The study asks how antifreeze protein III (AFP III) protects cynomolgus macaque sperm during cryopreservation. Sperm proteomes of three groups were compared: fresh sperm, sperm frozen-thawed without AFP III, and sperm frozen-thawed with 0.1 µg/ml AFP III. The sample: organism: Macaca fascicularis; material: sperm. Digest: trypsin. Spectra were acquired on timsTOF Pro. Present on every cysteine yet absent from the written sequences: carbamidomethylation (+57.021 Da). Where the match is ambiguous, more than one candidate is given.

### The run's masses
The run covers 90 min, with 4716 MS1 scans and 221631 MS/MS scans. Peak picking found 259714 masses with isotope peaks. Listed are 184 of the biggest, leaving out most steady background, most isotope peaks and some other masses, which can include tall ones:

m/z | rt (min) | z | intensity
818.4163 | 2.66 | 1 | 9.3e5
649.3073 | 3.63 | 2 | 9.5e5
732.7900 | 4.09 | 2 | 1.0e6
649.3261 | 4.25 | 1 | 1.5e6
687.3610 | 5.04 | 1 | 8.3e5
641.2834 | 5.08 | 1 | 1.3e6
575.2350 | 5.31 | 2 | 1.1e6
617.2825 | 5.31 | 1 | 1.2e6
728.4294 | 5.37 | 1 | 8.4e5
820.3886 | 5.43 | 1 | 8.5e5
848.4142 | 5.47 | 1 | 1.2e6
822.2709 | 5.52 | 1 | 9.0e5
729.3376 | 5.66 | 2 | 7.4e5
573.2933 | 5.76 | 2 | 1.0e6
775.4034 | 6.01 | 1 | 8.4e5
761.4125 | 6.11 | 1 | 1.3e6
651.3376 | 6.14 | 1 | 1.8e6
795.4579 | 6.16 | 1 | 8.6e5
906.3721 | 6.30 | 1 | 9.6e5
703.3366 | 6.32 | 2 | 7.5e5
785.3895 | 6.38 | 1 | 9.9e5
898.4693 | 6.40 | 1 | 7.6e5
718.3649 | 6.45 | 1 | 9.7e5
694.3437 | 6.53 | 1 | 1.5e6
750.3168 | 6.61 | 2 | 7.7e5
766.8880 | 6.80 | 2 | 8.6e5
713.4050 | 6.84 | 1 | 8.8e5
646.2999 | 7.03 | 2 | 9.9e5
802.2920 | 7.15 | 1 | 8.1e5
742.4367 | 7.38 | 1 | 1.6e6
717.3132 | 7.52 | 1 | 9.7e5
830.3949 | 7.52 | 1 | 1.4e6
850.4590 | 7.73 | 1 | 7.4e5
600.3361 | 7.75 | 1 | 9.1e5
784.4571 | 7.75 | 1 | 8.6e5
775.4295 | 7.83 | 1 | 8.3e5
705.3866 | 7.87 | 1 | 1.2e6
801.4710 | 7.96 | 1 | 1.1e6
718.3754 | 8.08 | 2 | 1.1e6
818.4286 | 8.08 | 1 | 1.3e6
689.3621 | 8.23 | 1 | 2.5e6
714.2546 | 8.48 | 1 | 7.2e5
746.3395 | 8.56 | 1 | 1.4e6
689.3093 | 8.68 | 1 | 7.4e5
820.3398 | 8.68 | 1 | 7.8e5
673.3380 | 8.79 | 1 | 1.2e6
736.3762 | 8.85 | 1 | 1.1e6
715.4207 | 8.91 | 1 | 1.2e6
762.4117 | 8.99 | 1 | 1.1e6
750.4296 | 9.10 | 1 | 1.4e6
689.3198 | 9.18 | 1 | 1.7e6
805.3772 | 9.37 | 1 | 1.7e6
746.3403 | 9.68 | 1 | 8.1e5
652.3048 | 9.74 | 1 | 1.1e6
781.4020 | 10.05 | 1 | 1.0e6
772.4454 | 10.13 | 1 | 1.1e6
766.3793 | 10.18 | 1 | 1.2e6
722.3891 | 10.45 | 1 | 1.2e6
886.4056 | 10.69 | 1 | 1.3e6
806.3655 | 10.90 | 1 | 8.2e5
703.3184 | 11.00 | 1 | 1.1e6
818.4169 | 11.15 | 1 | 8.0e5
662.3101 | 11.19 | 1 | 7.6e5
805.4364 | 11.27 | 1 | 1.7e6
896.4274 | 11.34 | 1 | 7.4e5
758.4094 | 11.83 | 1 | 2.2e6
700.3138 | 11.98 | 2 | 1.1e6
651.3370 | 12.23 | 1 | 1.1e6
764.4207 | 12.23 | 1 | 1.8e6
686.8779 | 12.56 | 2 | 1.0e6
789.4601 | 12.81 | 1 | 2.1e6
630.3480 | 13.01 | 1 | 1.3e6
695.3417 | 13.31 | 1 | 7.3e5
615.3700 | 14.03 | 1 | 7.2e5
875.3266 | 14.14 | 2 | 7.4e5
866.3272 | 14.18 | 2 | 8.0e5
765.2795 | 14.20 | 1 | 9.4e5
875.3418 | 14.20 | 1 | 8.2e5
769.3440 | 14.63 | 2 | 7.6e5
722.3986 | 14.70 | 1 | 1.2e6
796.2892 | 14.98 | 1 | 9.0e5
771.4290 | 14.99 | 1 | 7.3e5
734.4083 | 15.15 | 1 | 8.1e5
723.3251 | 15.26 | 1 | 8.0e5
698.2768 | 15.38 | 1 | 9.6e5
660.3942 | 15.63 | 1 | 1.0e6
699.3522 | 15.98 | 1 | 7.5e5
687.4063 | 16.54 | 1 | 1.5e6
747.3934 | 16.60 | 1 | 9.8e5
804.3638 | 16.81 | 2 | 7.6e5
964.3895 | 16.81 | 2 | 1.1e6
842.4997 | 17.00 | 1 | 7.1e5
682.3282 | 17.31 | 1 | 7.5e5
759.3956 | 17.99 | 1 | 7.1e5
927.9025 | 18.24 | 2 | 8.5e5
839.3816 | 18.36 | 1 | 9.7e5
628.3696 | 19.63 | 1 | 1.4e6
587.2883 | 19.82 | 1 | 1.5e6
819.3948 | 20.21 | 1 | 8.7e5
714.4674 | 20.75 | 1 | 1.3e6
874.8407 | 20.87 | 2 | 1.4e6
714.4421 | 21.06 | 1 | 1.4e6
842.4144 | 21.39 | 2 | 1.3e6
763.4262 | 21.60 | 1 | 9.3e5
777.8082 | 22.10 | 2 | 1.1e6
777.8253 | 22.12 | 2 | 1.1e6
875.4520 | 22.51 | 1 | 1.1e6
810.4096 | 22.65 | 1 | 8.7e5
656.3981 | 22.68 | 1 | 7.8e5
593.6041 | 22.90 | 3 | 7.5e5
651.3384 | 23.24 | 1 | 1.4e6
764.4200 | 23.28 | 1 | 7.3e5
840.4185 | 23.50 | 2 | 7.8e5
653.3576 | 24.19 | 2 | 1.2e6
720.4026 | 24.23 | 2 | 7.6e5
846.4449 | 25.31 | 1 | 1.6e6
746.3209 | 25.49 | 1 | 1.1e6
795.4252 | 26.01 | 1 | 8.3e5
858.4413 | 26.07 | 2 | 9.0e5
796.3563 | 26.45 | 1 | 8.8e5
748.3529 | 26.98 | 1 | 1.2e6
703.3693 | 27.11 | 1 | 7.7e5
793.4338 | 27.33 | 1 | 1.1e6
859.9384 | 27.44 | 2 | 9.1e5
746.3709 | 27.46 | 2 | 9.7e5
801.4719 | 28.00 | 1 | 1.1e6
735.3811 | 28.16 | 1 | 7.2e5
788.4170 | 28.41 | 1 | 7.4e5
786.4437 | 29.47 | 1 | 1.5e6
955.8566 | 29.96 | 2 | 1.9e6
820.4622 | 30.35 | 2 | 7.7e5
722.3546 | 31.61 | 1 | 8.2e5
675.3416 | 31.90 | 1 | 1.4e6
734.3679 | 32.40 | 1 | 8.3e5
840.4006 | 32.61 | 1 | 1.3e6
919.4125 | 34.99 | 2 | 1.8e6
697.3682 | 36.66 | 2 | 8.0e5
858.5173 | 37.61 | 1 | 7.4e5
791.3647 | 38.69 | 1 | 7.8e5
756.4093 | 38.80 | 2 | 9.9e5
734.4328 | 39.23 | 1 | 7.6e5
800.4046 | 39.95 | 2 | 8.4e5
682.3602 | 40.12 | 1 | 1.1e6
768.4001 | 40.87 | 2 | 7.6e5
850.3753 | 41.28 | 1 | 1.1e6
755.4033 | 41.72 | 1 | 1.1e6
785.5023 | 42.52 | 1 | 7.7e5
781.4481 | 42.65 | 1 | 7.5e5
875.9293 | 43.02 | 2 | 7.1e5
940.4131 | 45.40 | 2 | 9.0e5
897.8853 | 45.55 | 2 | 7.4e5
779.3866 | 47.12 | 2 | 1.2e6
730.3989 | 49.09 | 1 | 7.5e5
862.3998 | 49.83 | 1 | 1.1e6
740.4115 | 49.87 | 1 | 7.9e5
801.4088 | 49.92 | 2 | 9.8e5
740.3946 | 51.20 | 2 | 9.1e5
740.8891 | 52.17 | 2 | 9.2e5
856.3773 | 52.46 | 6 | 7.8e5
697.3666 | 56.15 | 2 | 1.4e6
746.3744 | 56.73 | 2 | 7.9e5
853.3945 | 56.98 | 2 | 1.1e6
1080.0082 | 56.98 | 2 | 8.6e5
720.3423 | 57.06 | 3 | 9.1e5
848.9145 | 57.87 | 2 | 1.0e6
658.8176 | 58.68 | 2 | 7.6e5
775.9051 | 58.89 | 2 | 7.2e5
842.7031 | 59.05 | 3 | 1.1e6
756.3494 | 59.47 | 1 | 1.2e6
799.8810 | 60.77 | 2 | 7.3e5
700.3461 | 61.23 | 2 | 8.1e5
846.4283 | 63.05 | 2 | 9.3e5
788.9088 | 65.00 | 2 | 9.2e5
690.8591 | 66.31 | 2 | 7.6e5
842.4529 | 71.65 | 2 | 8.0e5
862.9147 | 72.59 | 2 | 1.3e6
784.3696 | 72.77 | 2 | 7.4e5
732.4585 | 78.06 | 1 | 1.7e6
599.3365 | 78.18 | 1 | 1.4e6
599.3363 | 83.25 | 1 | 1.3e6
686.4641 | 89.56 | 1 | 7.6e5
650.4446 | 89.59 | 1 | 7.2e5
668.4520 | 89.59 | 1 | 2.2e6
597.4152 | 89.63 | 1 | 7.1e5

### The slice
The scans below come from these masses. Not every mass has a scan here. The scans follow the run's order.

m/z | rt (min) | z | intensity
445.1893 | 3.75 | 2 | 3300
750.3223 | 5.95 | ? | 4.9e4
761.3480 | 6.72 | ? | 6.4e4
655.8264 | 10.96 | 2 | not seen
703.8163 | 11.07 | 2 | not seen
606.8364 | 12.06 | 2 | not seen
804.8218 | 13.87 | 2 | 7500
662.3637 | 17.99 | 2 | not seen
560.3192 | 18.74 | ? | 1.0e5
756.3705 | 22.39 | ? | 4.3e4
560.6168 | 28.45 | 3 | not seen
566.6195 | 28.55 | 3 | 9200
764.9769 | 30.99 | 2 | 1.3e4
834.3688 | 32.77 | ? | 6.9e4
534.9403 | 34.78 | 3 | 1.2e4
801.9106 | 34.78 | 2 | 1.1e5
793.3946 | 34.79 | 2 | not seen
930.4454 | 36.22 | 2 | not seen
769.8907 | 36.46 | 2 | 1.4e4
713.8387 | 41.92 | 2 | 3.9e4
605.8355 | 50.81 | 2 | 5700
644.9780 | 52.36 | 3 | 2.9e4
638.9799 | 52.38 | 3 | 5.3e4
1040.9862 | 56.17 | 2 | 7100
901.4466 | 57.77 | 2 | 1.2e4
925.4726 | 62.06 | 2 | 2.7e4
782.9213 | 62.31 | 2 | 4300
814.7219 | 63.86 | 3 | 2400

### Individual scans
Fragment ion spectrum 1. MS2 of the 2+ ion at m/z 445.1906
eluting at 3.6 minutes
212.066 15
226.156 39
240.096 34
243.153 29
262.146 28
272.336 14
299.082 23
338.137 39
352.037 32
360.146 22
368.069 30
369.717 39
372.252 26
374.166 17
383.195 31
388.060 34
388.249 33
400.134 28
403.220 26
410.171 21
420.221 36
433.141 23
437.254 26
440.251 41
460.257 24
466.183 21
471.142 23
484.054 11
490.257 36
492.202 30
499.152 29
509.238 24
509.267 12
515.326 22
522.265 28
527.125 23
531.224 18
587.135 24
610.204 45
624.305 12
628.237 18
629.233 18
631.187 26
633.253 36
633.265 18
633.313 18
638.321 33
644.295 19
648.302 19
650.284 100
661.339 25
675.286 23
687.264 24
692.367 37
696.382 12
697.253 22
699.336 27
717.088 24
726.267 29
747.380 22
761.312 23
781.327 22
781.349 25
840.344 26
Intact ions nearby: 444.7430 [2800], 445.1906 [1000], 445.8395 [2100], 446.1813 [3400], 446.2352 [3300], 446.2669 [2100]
Likeliest peptide: QE(-h2o)CLDSR 90%
Fragment assignments: 240.10 [b2], 262.15 [y2], 360.15 [y3-NH3], 400.13 [b3], 490.26 [y4], 628.24 [b5], 633.27 [y5-NH3], 650.28 [y5], 697.25 [b6-H2O], 761.31 [y6]

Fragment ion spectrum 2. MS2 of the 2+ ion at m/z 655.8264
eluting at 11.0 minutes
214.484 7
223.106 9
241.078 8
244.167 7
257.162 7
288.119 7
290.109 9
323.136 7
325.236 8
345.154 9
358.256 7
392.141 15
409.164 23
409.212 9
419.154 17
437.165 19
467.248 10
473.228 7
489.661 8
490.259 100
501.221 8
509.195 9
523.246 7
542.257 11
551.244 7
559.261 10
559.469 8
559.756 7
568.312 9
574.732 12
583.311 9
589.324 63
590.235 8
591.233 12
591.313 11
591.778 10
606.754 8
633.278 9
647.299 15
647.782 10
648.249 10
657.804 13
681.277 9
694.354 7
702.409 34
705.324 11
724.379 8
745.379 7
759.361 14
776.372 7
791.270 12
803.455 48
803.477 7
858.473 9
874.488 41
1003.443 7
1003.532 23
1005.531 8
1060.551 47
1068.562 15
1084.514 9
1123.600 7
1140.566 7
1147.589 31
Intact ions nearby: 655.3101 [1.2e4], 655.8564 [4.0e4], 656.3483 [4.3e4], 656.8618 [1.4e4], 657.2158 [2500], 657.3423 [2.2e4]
Likeliest peptide: YSGEATLVSQQK 99%
Fragment assignments: 223.11 [a2], 290.11 [b3-H2O], 419.15 [b4-H2O], 437.17 [b4], 473.23 [y4-NH3], 490.26 [y4], 589.32 [y5], 591.23 [b6-H2O], 702.41 [y6], 803.46 [y7], 874.49 [y8], 1003.53 [y9], 1060.55 [y10], 1147.59 [y11]

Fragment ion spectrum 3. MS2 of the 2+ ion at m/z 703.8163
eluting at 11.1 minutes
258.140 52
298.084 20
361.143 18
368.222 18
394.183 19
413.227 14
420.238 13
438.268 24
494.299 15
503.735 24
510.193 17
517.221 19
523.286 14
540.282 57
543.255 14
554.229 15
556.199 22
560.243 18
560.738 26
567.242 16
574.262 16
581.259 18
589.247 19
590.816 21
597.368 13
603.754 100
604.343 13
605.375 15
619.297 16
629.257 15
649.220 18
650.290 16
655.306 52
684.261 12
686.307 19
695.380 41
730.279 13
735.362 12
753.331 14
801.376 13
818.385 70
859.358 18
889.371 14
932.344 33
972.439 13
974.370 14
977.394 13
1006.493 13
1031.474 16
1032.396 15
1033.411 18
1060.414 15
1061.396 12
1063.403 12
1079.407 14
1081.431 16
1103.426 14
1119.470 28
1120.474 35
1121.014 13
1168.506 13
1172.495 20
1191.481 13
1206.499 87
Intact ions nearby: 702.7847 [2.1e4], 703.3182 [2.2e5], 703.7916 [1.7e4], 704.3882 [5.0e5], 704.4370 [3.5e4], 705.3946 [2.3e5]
Likeliest peptide: TVSDWYDQHQK 98%
Fragment assignments: 258.14 [y2-NH3], 540.28 [y4], 560.24 [y8++], 589.25 [b5], 603.75 [y9++], 655.31 [y5], 977.39 [b8-H2O], 1119.47 [y8], 1120.47 [y8 iso1], 1206.50 [y9]

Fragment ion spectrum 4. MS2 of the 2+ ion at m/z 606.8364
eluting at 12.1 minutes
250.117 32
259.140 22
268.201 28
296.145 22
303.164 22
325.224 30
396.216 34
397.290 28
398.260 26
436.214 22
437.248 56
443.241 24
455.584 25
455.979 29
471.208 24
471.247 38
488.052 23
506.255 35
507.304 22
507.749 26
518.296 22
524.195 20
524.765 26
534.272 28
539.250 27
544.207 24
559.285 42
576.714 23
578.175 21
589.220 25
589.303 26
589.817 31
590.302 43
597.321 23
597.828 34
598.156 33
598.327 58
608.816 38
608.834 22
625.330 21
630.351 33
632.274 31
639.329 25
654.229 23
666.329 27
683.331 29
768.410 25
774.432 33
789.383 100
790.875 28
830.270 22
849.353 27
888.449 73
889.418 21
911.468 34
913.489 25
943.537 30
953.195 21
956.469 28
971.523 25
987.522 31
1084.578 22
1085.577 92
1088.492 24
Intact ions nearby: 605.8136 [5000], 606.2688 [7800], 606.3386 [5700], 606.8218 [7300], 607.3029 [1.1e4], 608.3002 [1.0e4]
Likeliest peptide: KPVVAEFHGTK 95%
Fragment assignments: 325.22 [b3], 436.21 [y8-NH3++], 534.27 [y10-NH3++], 589.30 [y5], 597.83 [p-H2O++], 598.33 [p-NH3++], 789.38 [y7], 888.45 [y8], 987.52 [y9], 1084.58 [y10]

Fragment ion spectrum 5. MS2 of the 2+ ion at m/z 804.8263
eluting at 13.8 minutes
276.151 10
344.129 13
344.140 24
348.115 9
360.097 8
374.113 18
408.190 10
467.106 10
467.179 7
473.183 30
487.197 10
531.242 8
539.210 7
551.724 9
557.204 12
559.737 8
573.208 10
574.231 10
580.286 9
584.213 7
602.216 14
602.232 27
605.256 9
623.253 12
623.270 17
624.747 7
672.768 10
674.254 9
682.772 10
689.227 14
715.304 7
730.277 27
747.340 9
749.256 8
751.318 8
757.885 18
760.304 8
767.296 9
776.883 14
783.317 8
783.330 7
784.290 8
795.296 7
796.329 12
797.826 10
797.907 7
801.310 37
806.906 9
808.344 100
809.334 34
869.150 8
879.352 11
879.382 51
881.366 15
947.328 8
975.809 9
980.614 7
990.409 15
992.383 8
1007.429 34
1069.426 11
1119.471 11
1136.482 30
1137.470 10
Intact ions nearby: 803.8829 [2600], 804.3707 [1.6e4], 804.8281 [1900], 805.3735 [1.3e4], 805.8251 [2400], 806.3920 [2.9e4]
Likeliest peptide: DLDEEQAGQTDMEK 99%
Fragment assignments: 276.15 [y2], 344.14 [b3], 374.11 [DEE internal], 473.18 [b4], 487.20 [LDEE internal], 559.74 [y10-H2O++], 574.23 [a5], 584.21 [b5-H2O], 602.23 [b5], 605.26 [y5-H2O], 623.27 [y5], 624.75 [y11-NH3++], 730.28 [b6], 751.32 [y6], 783.32 [b7-H2O], 784.29 [b7-NH3], 796.33 [p-NH3++], 801.31 [b7], 808.34 [y7], 879.38 [y8], 990.41 [y9-NH3], 1007.43 [y9], 1069.43 [b10-H2O], 1119.47 [y10-NH3], 1136.48 [y10]

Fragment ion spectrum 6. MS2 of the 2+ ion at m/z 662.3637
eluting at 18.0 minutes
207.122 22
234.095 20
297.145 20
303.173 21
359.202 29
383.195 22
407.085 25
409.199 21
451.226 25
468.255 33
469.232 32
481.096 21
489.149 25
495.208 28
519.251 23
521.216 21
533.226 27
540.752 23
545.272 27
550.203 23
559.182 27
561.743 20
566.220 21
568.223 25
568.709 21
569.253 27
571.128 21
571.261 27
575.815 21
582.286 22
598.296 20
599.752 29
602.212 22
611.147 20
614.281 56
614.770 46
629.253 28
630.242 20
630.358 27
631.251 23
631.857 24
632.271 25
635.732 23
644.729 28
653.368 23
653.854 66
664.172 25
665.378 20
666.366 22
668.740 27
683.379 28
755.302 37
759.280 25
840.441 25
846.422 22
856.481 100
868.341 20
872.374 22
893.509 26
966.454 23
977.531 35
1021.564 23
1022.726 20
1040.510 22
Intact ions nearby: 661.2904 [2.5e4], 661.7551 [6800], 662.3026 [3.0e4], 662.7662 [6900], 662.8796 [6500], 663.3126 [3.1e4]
Likeliest peptide: RPVDITPLEQR 60% / other 40%
Fragment assignments: 303.17 [y2], 451.23 [b4-NH3], 468.26 [b4], 575.82 [y10-NH3++], 653.37 [p-H2O++], 653.85 [p-NH3++], 856.48 [y7], 1021.56 [b9]

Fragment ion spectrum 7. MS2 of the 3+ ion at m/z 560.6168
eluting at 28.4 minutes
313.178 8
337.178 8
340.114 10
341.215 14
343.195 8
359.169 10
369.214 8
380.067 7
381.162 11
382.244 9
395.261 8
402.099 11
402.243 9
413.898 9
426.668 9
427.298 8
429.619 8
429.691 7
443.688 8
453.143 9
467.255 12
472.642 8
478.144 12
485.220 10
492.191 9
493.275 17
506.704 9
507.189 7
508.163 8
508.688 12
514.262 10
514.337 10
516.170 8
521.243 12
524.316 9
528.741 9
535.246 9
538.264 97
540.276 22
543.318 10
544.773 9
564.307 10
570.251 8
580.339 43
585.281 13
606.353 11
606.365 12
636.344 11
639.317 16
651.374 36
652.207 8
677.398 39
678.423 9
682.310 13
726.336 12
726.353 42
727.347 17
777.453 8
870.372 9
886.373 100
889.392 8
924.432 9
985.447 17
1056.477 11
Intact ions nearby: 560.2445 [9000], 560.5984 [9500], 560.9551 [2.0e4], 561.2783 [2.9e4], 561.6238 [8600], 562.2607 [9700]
Likeliest peptide: T(-h2o)TGLVGLAVCSTPHER 20% / TT(-h2o)GLVGLAVCSTPHER 20% / other 60%
Localization is not certain.
Fragment assignments, taking the likeliest candidate: 337.18 [b4-H2O], 341.22 [VGLA internal], 443.69 [y7++], 493.28 [b6-H2O], 521.24 [y4-NH3], 528.74 [y9++], 538.26 [y4], 585.28 [y10++], 606.37 [b7-H2O], 639.32 [y5], 677.40 [b8-H2O], 726.35 [y6], 886.37 [y7], 985.45 [y8], 1056.48 [y9]

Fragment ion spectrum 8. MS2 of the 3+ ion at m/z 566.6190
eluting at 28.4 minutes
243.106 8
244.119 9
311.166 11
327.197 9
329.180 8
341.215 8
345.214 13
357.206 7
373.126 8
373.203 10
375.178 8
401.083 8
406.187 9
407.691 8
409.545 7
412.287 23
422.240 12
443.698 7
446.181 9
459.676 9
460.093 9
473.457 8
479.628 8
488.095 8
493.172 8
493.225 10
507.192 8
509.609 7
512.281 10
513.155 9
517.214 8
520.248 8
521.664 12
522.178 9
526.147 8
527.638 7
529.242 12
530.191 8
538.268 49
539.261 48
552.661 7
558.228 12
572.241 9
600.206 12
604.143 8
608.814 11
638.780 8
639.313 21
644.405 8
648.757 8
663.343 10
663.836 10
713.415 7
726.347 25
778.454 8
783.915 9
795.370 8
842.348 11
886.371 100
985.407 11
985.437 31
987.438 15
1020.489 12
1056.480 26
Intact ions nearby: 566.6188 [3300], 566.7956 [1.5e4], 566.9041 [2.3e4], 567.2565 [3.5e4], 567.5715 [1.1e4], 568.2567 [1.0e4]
Likeliest peptide: TTGLVGLAVCSTPHER 90%
Fragment assignments: 327.20 [GLVG internal], 341.22 [VGLA internal], 373.20 [b4], 443.70 [y7++], 493.23 [y8++], 520.25 [y4-H2O], 538.27 [y4], 639.31 [y5], 663.34 [y12++], 713.42 [b8], 726.35 [y6], 886.37 [y7], 985.44 [y8], 1056.48 [y9]

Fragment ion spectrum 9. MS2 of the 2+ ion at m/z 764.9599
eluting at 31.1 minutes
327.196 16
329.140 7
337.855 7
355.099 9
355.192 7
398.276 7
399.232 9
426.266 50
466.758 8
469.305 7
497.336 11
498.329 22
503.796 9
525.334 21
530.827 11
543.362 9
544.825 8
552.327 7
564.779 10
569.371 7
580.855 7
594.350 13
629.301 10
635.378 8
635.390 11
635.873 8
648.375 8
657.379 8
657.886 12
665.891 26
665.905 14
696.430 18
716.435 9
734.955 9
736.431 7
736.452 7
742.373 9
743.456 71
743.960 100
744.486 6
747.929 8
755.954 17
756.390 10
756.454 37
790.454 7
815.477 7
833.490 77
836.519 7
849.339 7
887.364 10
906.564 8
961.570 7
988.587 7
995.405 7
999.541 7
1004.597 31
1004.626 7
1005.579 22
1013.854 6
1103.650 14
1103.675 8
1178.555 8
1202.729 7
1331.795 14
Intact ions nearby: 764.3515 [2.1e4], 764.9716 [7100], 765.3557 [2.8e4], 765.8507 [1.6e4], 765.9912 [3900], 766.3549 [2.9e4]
Likeliest peptide: VVQVVK(carb)PHTPLIR 90%
Fragment assignments: 327.20 [b3], 398.28 [a4], 426.27 [b4], 498.33 [y4], 525.33 [b5], 552.33 [y9++], 657.38 [y11-NH3++], 657.89 [y11-NH3++ iso1], 665.91 [y11++], 696.43 [b6], 736.45 [y6], 755.95 [p-H2O++], 756.45 [p-NH3++], 815.48 [y7-H2O], 833.49 [y7], 1004.60 [y8], 1103.68 [y9], 1202.73 [y10]

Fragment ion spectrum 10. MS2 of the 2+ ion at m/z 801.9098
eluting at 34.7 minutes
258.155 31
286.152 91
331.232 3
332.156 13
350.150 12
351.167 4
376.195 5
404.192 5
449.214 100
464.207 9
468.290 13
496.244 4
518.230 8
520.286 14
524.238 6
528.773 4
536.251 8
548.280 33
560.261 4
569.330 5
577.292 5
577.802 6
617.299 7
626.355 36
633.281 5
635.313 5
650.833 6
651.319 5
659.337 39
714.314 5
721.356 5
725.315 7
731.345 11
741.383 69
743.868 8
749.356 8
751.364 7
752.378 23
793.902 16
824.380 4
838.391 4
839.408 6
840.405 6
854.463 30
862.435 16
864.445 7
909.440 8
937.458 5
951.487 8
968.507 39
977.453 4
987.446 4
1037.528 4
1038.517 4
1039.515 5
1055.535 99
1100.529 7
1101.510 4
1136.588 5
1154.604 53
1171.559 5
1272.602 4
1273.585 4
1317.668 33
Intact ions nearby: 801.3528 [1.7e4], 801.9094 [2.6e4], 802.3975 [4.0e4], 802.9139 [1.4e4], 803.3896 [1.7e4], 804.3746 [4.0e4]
Likeliest peptide: VWYVSNIDGTHIAK 99%
Fragment assignments: 258.16 [a2], 286.15 [b2], 331.23 [y3], 449.21 [b3], 464.21 [YVSN internal], 468.29 [y4], 520.29 [a4], 548.28 [b4], 569.33 [y5], 577.80 [y11++], 617.30 [b5-H2O], 626.36 [y6], 635.31 [b5], 650.83 [y12-NH3++], 659.34 [y12++], 721.36 [a6], 731.35 [b6-H2O], 741.38 [y7], 743.87 [y13-NH3++], 749.36 [b6], 752.38 [y13++], 854.46 [y8], 862.44 [b7], 951.49 [y9-NH3], 968.51 [y9], 977.45 [b8], 1037.53 [y10-H2O], 1038.52 [y10-NH3], 1055.54 [y10], 1136.59 [y11-H2O], 1154.60 [y11], 1272.60 [b11], 1317.67 [y12]

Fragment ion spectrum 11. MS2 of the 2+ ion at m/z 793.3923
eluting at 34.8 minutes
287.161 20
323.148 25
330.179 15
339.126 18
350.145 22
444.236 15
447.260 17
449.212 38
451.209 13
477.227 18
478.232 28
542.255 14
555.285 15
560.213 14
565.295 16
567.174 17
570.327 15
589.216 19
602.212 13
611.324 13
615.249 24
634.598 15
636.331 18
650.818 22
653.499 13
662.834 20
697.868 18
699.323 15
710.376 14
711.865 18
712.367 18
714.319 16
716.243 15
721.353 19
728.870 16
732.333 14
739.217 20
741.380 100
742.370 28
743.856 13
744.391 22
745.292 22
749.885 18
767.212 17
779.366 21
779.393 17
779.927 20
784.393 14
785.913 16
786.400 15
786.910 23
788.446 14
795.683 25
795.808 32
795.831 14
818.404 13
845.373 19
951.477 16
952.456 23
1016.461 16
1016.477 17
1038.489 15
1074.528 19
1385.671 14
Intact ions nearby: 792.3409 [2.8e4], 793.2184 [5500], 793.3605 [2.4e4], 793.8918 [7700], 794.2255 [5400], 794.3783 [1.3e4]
Likeliest peptide: VWYVSN(-nh3)IDGTHIAK 40% / other 60%
Fragment assignments: 449.21 [b3], 650.82 [y12++], 714.32 [b6-H2O], 732.33 [b6], 741.38 [y7], 743.86 [y13++], 784.39 [p-H2O++], 951.48 [y9], 1038.49 [y10]

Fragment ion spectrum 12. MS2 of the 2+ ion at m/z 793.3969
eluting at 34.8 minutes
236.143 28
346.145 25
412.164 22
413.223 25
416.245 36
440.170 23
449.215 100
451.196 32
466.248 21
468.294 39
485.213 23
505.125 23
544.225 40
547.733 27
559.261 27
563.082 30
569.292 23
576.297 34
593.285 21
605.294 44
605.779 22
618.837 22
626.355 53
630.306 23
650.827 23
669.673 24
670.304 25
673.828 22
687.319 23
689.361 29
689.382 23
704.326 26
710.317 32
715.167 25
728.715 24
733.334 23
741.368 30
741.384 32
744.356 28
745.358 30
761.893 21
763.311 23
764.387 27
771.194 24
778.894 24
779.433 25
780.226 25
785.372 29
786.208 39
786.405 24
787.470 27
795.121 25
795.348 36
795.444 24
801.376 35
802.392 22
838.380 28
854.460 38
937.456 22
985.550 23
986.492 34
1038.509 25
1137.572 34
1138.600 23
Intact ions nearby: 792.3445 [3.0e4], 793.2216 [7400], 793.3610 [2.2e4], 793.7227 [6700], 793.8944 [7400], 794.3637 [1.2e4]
Compared with scan 10, the neutral mass is about 17.03 Da lighter. Recurring here: that scan's b3, y4, y6, y7 and y8. Moved by the same mass, divided by the ion's charge: that scan's y10 to 1038.51, y11 to 1137.57, y11++ to 569.29, y12++ to 650.83.
Likeliest peptide: VWYVSN(-nh3)IDGTHIAK 75% / other 25%
Fragment assignments: 449.22 [b3], 468.29 [y4], 569.29 [y11++], 626.36 [y6], 650.83 [y12++], 741.38 [y7], 854.46 [y8], 1038.51 [y10], 1137.57 [y11]

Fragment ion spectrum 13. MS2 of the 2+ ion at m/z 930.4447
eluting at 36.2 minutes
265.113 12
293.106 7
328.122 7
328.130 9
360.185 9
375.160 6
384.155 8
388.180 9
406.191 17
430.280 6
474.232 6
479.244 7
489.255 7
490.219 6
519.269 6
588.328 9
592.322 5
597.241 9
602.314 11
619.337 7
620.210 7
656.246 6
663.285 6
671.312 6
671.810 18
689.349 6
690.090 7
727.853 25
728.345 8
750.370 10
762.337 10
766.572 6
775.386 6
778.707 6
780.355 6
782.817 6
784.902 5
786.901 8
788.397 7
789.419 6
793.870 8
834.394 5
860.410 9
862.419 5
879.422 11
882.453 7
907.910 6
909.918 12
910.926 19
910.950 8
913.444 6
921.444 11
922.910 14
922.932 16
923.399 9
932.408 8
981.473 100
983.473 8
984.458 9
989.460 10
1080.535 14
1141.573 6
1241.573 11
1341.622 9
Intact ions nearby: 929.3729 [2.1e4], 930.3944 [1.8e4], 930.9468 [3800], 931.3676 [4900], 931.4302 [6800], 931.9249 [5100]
Likeliest peptide: EYILTCVPECTHPLK 90%
Fragment assignments: 265.11 [a2], 293.11 [b2], 388.18 [b3-H2O], 406.19 [b3], 474.23 [LTCV internal], 519.27 [b4], 602.31 [b5-H2O], 671.31 [y11++], 727.85 [y12++], 762.34 [b6-H2O], 775.39 [y13-H2O++], 780.36 [b6], 879.42 [b7], 921.44 [p-H2O++], 981.47 [y8], 1080.54 [y9], 1341.62 [y11]

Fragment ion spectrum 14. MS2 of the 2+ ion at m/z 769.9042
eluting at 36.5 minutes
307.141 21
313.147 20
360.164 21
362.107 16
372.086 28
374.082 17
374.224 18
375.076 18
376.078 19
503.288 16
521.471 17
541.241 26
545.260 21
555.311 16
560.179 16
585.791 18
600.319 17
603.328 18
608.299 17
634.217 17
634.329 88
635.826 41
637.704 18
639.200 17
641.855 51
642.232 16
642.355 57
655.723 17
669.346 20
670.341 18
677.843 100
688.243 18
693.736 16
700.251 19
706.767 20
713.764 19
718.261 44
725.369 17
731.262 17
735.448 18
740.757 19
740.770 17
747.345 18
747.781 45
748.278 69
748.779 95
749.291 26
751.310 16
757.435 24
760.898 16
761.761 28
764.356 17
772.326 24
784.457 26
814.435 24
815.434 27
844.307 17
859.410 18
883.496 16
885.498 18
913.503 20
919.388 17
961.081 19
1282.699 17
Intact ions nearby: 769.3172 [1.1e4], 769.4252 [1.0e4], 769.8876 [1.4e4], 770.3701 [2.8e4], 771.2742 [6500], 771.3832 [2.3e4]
Likeliest peptide: AISPQEVGVLTGPDR 75% / other 25%
Fragment assignments: 313.15 [SPQ internal], 545.26 [y5], 608.30 [b6-H2O], 634.33 [y12++], 677.84 [y13++], 725.37 [b7], 760.90 [p-H2O++], 814.44 [y8], 913.50 [y9]

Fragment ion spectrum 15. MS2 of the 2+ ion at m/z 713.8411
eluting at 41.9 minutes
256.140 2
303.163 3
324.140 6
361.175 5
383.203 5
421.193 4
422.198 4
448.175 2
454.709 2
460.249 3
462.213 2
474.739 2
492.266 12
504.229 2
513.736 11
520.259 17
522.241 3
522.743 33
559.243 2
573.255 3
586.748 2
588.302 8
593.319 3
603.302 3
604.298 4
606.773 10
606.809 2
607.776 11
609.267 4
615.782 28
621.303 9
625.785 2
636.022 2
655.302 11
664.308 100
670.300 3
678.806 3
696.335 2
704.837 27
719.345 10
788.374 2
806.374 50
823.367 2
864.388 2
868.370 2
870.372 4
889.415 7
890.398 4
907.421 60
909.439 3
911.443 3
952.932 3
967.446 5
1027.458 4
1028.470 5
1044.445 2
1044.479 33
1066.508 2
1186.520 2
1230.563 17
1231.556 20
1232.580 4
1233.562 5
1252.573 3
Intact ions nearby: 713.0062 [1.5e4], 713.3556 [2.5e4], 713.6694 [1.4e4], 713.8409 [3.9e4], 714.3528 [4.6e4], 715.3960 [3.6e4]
Likeliest peptide: VPWHTSMQVADR 99%
Fragment assignments: 324.14 [WH internal], 361.18 [y3], 383.20 [b3], 421.19 [PWH internal], 460.25 [y4], 492.27 [a4], 513.74 [y9-H2O++], 520.26 [b4], 522.24 [PWHT internal], 522.74 [y9++], 588.30 [y5], 603.30 [b5-H2O], 606.77 [y10-H2O++], 615.78 [y10++], 621.30 [b5], 655.30 [y11-H2O++], 664.31 [y11++], 704.84 [p-H2O++], 719.35 [y6], 788.37 [y7-H2O], 806.37 [y7], 889.42 [y8-H2O], 890.40 [y8-NH3], 907.42 [y8], 967.45 [b8], 1027.46 [y9-NH3], 1044.48 [y9], 1066.51 [b9], 1230.56 [y10], 1231.56 [y10 iso1], 1252.57 [b11]

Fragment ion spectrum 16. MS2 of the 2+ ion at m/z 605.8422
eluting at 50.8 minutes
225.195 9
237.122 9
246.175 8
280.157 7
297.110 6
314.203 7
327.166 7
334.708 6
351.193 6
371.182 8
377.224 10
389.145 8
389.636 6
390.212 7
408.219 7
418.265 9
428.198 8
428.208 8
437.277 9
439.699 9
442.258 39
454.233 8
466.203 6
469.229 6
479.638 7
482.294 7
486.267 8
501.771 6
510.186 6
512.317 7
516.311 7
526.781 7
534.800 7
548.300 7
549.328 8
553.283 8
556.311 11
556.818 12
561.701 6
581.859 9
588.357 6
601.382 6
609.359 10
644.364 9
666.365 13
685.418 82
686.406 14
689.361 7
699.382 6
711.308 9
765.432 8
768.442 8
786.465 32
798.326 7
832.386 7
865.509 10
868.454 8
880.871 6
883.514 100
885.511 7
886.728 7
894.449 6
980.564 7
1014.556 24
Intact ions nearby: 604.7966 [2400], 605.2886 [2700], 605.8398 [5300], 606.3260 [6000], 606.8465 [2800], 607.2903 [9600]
Likeliest peptide: VPMPTPGLTLGK 99%
Fragment assignments: 418.27 [y4], 442.26 [y9++], 482.29 [PGLTL internal], 556.31 [y11++], 556.82 [y11++ iso1], 588.36 [y6], 685.42 [y7], 768.44 [y8-H2O], 786.47 [y8], 865.51 [y9-H2O], 883.51 [y9], 1014.56 [y10]

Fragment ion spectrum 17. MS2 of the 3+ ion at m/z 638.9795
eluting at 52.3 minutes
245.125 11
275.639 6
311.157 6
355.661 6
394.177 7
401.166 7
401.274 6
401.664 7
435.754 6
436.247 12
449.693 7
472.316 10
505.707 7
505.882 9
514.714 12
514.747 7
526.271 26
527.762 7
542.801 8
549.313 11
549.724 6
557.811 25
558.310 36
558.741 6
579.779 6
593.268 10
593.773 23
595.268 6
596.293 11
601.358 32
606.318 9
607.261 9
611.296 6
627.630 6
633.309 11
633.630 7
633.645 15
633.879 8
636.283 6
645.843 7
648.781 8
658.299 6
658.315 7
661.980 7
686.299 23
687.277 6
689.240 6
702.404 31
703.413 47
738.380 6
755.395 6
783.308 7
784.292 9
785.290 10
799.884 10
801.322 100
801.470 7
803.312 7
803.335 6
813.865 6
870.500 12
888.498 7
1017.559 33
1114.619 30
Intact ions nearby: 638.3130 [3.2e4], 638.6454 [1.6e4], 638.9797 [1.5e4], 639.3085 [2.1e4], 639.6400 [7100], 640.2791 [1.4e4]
Likeliest peptide: RPSANCDPFS(-h2o)VTEALIR 85% / other 15%
Fragment assignments: 245.13 [PF internal], 401.17 [b7++], 435.75 [y8++], 449.69 [b8++], 472.32 [y4], 514.71 [b9-NH3++], 526.27 [b5], 557.81 [y10++], 601.36 [y5], 606.32 [y11-H2O++], 607.26 [b11++], 633.31 [p-NH3+++], 633.65 [p-NH3+++ iso1], 648.78 [b12-H2O++], 658.30 [a6], 686.30 [b6], 702.40 [y6], 783.31 [b7-H2O], 784.29 [b7-NH3], 801.32 [b7], 801.47 [y7], 870.50 [y8], 1017.56 [y9], 1114.62 [y10]

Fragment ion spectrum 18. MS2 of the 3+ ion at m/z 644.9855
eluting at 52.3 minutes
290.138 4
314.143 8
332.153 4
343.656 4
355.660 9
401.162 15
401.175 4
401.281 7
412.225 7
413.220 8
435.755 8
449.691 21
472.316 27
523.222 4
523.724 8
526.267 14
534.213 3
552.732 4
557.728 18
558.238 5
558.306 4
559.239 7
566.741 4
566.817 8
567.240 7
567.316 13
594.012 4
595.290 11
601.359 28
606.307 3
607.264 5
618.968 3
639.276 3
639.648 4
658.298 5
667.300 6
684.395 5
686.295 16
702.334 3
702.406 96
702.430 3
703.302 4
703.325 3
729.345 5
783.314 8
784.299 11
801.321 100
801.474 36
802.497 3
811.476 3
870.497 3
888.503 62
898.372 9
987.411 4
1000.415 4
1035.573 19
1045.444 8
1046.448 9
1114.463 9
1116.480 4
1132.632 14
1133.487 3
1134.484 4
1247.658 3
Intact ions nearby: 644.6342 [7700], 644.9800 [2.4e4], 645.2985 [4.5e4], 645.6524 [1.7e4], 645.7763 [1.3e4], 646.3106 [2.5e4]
Against scan 17, this peptide measures about 18.02 Da heavier. Shared peaks include that scan's b6, b7, b7++, b8++, y4, y5, y6 and y7. Shifted by that mass, divided by the ion's charge: that scan's y8 to 888.50, y9 to 1035.57, y10 to 1132.63, y10++ to 566.82.
Likeliest peptide: RPSANCDPFSVTEALIR 99%
Fragment assignments: 343.66 [b6++], 401.16 [b7++], 401.28 [y3], 412.23 [b4], 435.76 [y8-H2O++], 449.69 [b8++], 472.32 [y4], 523.22 [b9++], 526.27 [b5], 557.73 [b10-H2O++], 558.31 [y10-NH3++], 566.74 [b10++], 566.82 [y10++], 601.36 [y5], 607.26 [b11-H2O++], 658.30 [a6], 684.40 [y6-H2O], 686.30 [b6], 702.41 [y6], 783.31 [b7-H2O], 784.30 [b7-NH3], 801.32 [b7], 801.47 [y7], 870.50 [y8-H2O], 888.50 [y8], 898.37 [b8], 1035.57 [y9], 1045.44 [b9], 1046.45 [b9 iso1], 1114.46 [b10-H2O], 1132.63 [y10], 1247.66 [y11]

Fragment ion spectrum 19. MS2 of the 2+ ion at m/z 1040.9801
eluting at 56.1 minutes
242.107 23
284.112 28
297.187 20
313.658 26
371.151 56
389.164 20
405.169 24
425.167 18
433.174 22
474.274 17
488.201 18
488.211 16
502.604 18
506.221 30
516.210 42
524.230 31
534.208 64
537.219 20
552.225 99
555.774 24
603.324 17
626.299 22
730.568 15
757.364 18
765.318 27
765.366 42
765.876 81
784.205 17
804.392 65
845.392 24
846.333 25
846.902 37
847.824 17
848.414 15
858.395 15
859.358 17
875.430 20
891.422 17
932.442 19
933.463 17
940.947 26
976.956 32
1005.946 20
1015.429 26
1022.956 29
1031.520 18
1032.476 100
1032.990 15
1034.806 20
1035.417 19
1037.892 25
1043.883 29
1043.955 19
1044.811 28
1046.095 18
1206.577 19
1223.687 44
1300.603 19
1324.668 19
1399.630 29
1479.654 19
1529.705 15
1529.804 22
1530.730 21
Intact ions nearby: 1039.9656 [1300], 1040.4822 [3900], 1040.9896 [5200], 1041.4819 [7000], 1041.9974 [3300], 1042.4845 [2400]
Likeliest peptide: EATSYPNLCLQNSEWLR 90%
Fragment assignments: 371.15 [b4-H2O], 389.16 [b4], 474.27 [y3], 524.23 [a5], 534.21 [b5-H2O], 552.23 [b5], 603.32 [y4], 765.37 [y12++], 804.39 [y6], 846.90 [y13++], 858.40 [b8-H2O], 859.36 [b8-NH3], 932.44 [y7], 940.95 [y15++], 1032.48 [p-NH3++]

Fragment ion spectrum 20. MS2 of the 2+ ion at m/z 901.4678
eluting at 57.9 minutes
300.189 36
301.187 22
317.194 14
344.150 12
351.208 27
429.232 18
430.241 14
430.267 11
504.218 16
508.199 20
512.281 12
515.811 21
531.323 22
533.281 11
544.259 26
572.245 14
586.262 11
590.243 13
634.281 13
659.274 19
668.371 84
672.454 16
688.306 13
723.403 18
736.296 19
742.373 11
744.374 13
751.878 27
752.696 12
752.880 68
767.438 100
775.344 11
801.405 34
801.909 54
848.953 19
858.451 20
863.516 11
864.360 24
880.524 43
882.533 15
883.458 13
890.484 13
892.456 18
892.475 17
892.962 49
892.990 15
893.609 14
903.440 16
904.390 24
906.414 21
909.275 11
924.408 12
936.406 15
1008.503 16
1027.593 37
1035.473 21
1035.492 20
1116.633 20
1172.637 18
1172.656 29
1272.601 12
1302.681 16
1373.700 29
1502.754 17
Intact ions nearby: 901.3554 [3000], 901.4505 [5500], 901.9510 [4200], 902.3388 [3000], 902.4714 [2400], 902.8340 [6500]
Likeliest peptide: SLVEDSGSFLVHTLAAR 99%
Fragment assignments: 300.19 [b3], 317.19 [y3], 429.23 [b4], 430.27 [y4], 531.32 [y5], 544.26 [b5], 668.37 [y6], 688.31 [b7], 751.88 [y14++], 767.44 [y7], 775.34 [b8], 801.41 [y15++], 801.91 [y15++ iso1], 848.95 [y16-H2O++], 863.52 [y8-NH3], 880.52 [y8], 892.48 [p-H2O++], 892.96 [p-NH3++], 904.39 [b9-H2O], 1027.59 [y9], 1035.49 [b10], 1373.70 [y13], 1502.75 [y14]

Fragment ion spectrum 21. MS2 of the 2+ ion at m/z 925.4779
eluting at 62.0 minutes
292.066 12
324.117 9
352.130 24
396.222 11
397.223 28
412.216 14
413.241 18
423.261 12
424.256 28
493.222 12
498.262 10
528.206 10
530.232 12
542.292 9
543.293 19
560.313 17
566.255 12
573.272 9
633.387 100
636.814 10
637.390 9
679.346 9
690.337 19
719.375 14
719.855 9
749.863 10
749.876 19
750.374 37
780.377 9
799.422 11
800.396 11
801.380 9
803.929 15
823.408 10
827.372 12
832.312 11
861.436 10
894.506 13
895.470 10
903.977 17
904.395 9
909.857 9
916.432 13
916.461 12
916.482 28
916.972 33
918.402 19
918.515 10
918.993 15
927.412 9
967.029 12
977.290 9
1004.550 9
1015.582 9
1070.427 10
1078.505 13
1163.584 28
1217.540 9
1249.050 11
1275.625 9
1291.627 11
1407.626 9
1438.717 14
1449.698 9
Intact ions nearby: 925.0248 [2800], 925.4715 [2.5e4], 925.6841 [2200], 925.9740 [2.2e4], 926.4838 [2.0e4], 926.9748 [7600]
Likeliest peptide: QK(carb)LFQEDDGIPLYLK 20% / (carb)-QKLFQEDDGIPLYLK 15% / other 65%
Localization is not certain.
Fragment assignments, taking the likeliest candidate: 396.22 [b3-NH3], 413.24 [b3], 423.26 [y3], 542.29 [b4-H2O], 543.29 [b4-NH3], 560.31 [b4], 633.39 [y5], 636.81 [y11-H2O++], 719.38 [y12++], 799.42 [b6-H2O], 800.40 [b6-NH3], 861.44 [y14++], 916.48 [p-H2O++], 916.97 [p-NH3++], 918.52 [y8]

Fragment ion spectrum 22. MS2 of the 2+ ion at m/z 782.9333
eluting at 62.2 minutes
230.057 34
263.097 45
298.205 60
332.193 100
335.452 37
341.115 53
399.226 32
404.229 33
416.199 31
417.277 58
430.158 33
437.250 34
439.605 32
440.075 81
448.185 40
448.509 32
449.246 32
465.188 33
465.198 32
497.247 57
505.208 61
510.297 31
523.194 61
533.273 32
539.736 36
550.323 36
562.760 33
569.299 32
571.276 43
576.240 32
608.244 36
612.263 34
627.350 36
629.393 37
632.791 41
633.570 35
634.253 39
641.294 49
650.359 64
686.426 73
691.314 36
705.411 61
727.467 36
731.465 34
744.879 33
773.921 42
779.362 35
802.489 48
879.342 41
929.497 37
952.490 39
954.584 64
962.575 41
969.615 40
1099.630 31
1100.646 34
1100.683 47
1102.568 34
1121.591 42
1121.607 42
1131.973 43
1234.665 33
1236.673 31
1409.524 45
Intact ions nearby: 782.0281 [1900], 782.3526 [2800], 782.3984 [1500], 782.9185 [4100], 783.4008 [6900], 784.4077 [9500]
Likeliest peptide: FLALACSALGVTITK 60% / other 40%
Fragment assignments: 332.19 [b3], 731.47 [y7], 802.49 [y8], 929.50 [b9-H2O]

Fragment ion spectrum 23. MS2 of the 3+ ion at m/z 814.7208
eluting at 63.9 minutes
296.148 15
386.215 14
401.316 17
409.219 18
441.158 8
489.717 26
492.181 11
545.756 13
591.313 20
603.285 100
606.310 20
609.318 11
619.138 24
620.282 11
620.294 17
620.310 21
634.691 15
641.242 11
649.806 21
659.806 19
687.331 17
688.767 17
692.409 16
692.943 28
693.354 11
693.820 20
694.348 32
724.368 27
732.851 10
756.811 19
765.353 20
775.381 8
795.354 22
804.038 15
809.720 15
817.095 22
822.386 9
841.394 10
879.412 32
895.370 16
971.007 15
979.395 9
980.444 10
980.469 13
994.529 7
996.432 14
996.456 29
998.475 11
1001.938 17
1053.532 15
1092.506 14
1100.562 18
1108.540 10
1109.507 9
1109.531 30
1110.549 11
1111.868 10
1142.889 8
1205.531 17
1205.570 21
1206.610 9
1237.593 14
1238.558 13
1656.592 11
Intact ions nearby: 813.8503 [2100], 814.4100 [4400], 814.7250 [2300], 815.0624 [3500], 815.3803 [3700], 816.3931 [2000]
Likeliest peptide: DMWAHLLELQPQTGESSSGISR 90%
Fragment assignments: 489.72 [b8-H2O++], 545.76 [y11-H2O++], 603.29 [y12++], 606.31 [y6], 641.24 [b5], 693.35 [y7], 822.39 [y8], 879.41 [y9], 980.47 [y10], 996.46 [b8], 1108.54 [y11], 1109.53 [b9], 1205.57 [y12], 1237.59 [b10]

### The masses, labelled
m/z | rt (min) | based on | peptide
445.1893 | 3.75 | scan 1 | QE(-h2o)CLDSR
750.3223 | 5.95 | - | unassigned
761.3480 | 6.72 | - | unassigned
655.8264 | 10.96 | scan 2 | YSGEATLVSQQK
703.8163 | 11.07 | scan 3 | TVSDWYDQHQK
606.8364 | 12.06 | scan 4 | KPVVAEFHGTK
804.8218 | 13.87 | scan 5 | DLDEEQAGQTDMEK
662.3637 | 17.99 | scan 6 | RPVDITPLEQR (uncertain)
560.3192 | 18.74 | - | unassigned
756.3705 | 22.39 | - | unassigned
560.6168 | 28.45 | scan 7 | T(-h2o)TGLVGLAVCSTPHER (only a guess)
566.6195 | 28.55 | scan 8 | TTGLVGLAVCSTPHER
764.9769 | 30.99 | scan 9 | VVQVVK(carb)PHTPLIR
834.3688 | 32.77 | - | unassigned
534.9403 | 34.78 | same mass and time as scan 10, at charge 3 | VWYVSNIDGTHIAK
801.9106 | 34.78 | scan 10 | VWYVSNIDGTHIAK
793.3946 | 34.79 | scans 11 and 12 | VWYVSN(-nh3)IDGTHIAK (uncertain)
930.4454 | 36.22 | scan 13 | EYILTCVPECTHPLK
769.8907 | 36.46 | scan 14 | AISPQEVGVLTGPDR (uncertain)
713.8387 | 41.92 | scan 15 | VPWHTSMQVADR
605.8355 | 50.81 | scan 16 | VPMPTPGLTLGK
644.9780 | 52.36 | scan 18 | RPSANCDPFSVTEALIR
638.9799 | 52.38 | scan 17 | RPSANCDPFS(-h2o)VTEALIR
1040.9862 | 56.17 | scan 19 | EATSYPNLCLQNSEWLR
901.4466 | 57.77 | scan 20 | SLVEDSGSFLVHTLAAR
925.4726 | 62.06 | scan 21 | QK(carb)LFQEDDGIPLYLK (only a guess)
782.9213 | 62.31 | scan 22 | FLALACSALGVTITK (uncertain)
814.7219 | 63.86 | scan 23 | DMWAHLLELQPQTGESSSGISR